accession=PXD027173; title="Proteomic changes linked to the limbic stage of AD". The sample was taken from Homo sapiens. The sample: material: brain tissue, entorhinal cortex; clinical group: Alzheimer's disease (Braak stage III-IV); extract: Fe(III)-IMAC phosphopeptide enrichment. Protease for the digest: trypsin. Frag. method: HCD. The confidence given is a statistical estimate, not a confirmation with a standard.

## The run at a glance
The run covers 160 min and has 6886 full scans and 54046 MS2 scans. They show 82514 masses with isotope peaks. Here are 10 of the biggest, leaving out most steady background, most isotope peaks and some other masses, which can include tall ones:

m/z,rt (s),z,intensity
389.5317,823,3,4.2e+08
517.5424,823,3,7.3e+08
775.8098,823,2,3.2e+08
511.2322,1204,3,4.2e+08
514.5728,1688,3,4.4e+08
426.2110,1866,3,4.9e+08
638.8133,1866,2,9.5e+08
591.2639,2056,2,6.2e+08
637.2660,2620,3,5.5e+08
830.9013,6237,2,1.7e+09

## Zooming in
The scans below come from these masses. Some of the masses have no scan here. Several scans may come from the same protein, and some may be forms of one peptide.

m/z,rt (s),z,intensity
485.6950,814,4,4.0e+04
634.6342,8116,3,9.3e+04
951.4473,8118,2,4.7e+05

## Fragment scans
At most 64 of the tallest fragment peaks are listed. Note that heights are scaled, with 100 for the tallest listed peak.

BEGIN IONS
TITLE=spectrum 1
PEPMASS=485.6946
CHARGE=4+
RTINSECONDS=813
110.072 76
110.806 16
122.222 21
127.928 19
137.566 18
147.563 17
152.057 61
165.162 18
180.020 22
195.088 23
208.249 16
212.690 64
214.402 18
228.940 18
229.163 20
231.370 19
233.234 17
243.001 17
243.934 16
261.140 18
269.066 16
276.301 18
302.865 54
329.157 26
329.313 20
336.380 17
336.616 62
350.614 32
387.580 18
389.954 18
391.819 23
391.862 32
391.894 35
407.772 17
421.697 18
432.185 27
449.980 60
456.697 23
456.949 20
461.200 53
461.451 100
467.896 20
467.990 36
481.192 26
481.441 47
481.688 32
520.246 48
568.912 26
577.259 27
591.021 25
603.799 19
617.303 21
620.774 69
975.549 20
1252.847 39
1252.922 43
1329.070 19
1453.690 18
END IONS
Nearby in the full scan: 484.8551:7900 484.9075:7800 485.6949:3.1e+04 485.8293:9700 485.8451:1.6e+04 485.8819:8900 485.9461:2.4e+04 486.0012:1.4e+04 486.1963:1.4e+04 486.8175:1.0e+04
Interpreted peaks: 110.072 (immonium H); 195.088 (b2); 329.157 (y7²⁺); 350.614 (b7²⁺); 421.697 (y9²⁺); 461.200 (precursor-H3PO4⁴⁺); 461.451 (precursor-H3PO4⁴⁺+i); 481.192 (precursor-H2O⁴⁺); 481.441 (precursor-NH3⁴⁺); 481.688 (precursor-NH3⁴⁺+i); 520.246 (y6); 577.259 (y12²⁺); 620.774 (y13²⁺)
Assignment: HGS[+79.9663]GSGHSSSHGQHGSGSGR (tentative, 50%) or HGSGS[+79.9663]GHSSSHGQHGSGSGR (tentative, 40%)
Too few site-determining ions to place the modification firmly.

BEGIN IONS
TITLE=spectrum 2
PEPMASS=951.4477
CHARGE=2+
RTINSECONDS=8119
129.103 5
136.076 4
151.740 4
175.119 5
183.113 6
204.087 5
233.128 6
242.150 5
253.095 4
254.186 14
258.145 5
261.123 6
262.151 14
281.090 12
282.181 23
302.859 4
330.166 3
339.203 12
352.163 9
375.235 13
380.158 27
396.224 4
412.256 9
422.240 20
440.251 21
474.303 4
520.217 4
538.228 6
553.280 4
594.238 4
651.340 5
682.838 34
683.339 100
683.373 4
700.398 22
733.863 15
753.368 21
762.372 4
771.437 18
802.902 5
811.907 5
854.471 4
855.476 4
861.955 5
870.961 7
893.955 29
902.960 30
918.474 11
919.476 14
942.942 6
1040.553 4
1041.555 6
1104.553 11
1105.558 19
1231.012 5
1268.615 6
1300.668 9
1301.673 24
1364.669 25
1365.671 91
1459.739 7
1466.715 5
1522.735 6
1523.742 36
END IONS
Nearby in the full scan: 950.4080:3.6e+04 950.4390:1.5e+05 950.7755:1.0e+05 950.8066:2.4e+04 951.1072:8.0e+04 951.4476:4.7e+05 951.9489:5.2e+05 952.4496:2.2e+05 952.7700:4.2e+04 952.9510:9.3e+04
Interpreted peaks: 136.076 (immonium Y); 175.119 (y1); 183.113 (b2-H3PO4); 253.095 (a2); 258.145 (internal-VGT); 262.151 (y2); 281.090 (b2); 282.181 (b3-H3PO4); 339.203 (b4-H3PO4); 352.163 (a3); 375.235 (y3); 380.158 (b3); 440.251 (b5-H3PO4); 474.303 (y4); 520.217 (b5-H2O); 538.228 (b5); 594.238 (internal-PYWM[+15.9949]); 682.838 (y11²⁺); 683.373 (y6-NH3); 700.398 (y6); 771.437 (y7); 854.471 (y8-CH4SO); 855.476 (y8-CH4SO+i); 918.474 (y8); 942.942 (precursor-NH3²⁺); 1040.553 (y9-CH4SO); 1104.553 (y9); 1300.668 (y11-CH4SO); 1364.669 (y11); 1522.735 (y13)
Assignment: S[+79.9663]LVGTPYWM[+15.9949]APEVISR (firm, 99%)

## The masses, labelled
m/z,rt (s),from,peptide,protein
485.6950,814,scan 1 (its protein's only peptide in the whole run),HGS[+79.9663]GSGHSSSHGQHGSGSGR (site uncertain),"HRNR, a contaminant (rests on one peptide)"
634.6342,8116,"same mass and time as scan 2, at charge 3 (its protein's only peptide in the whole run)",S[+79.9663]LVGTPYWM[+15.9949]APEVISR,PAK5 (or a close relative) (rests on one peptide)
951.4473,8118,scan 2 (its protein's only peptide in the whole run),S[+79.9663]LVGTPYWM[+15.9949]APEVISR,PAK5 (or a close relative) (rests on one peptide)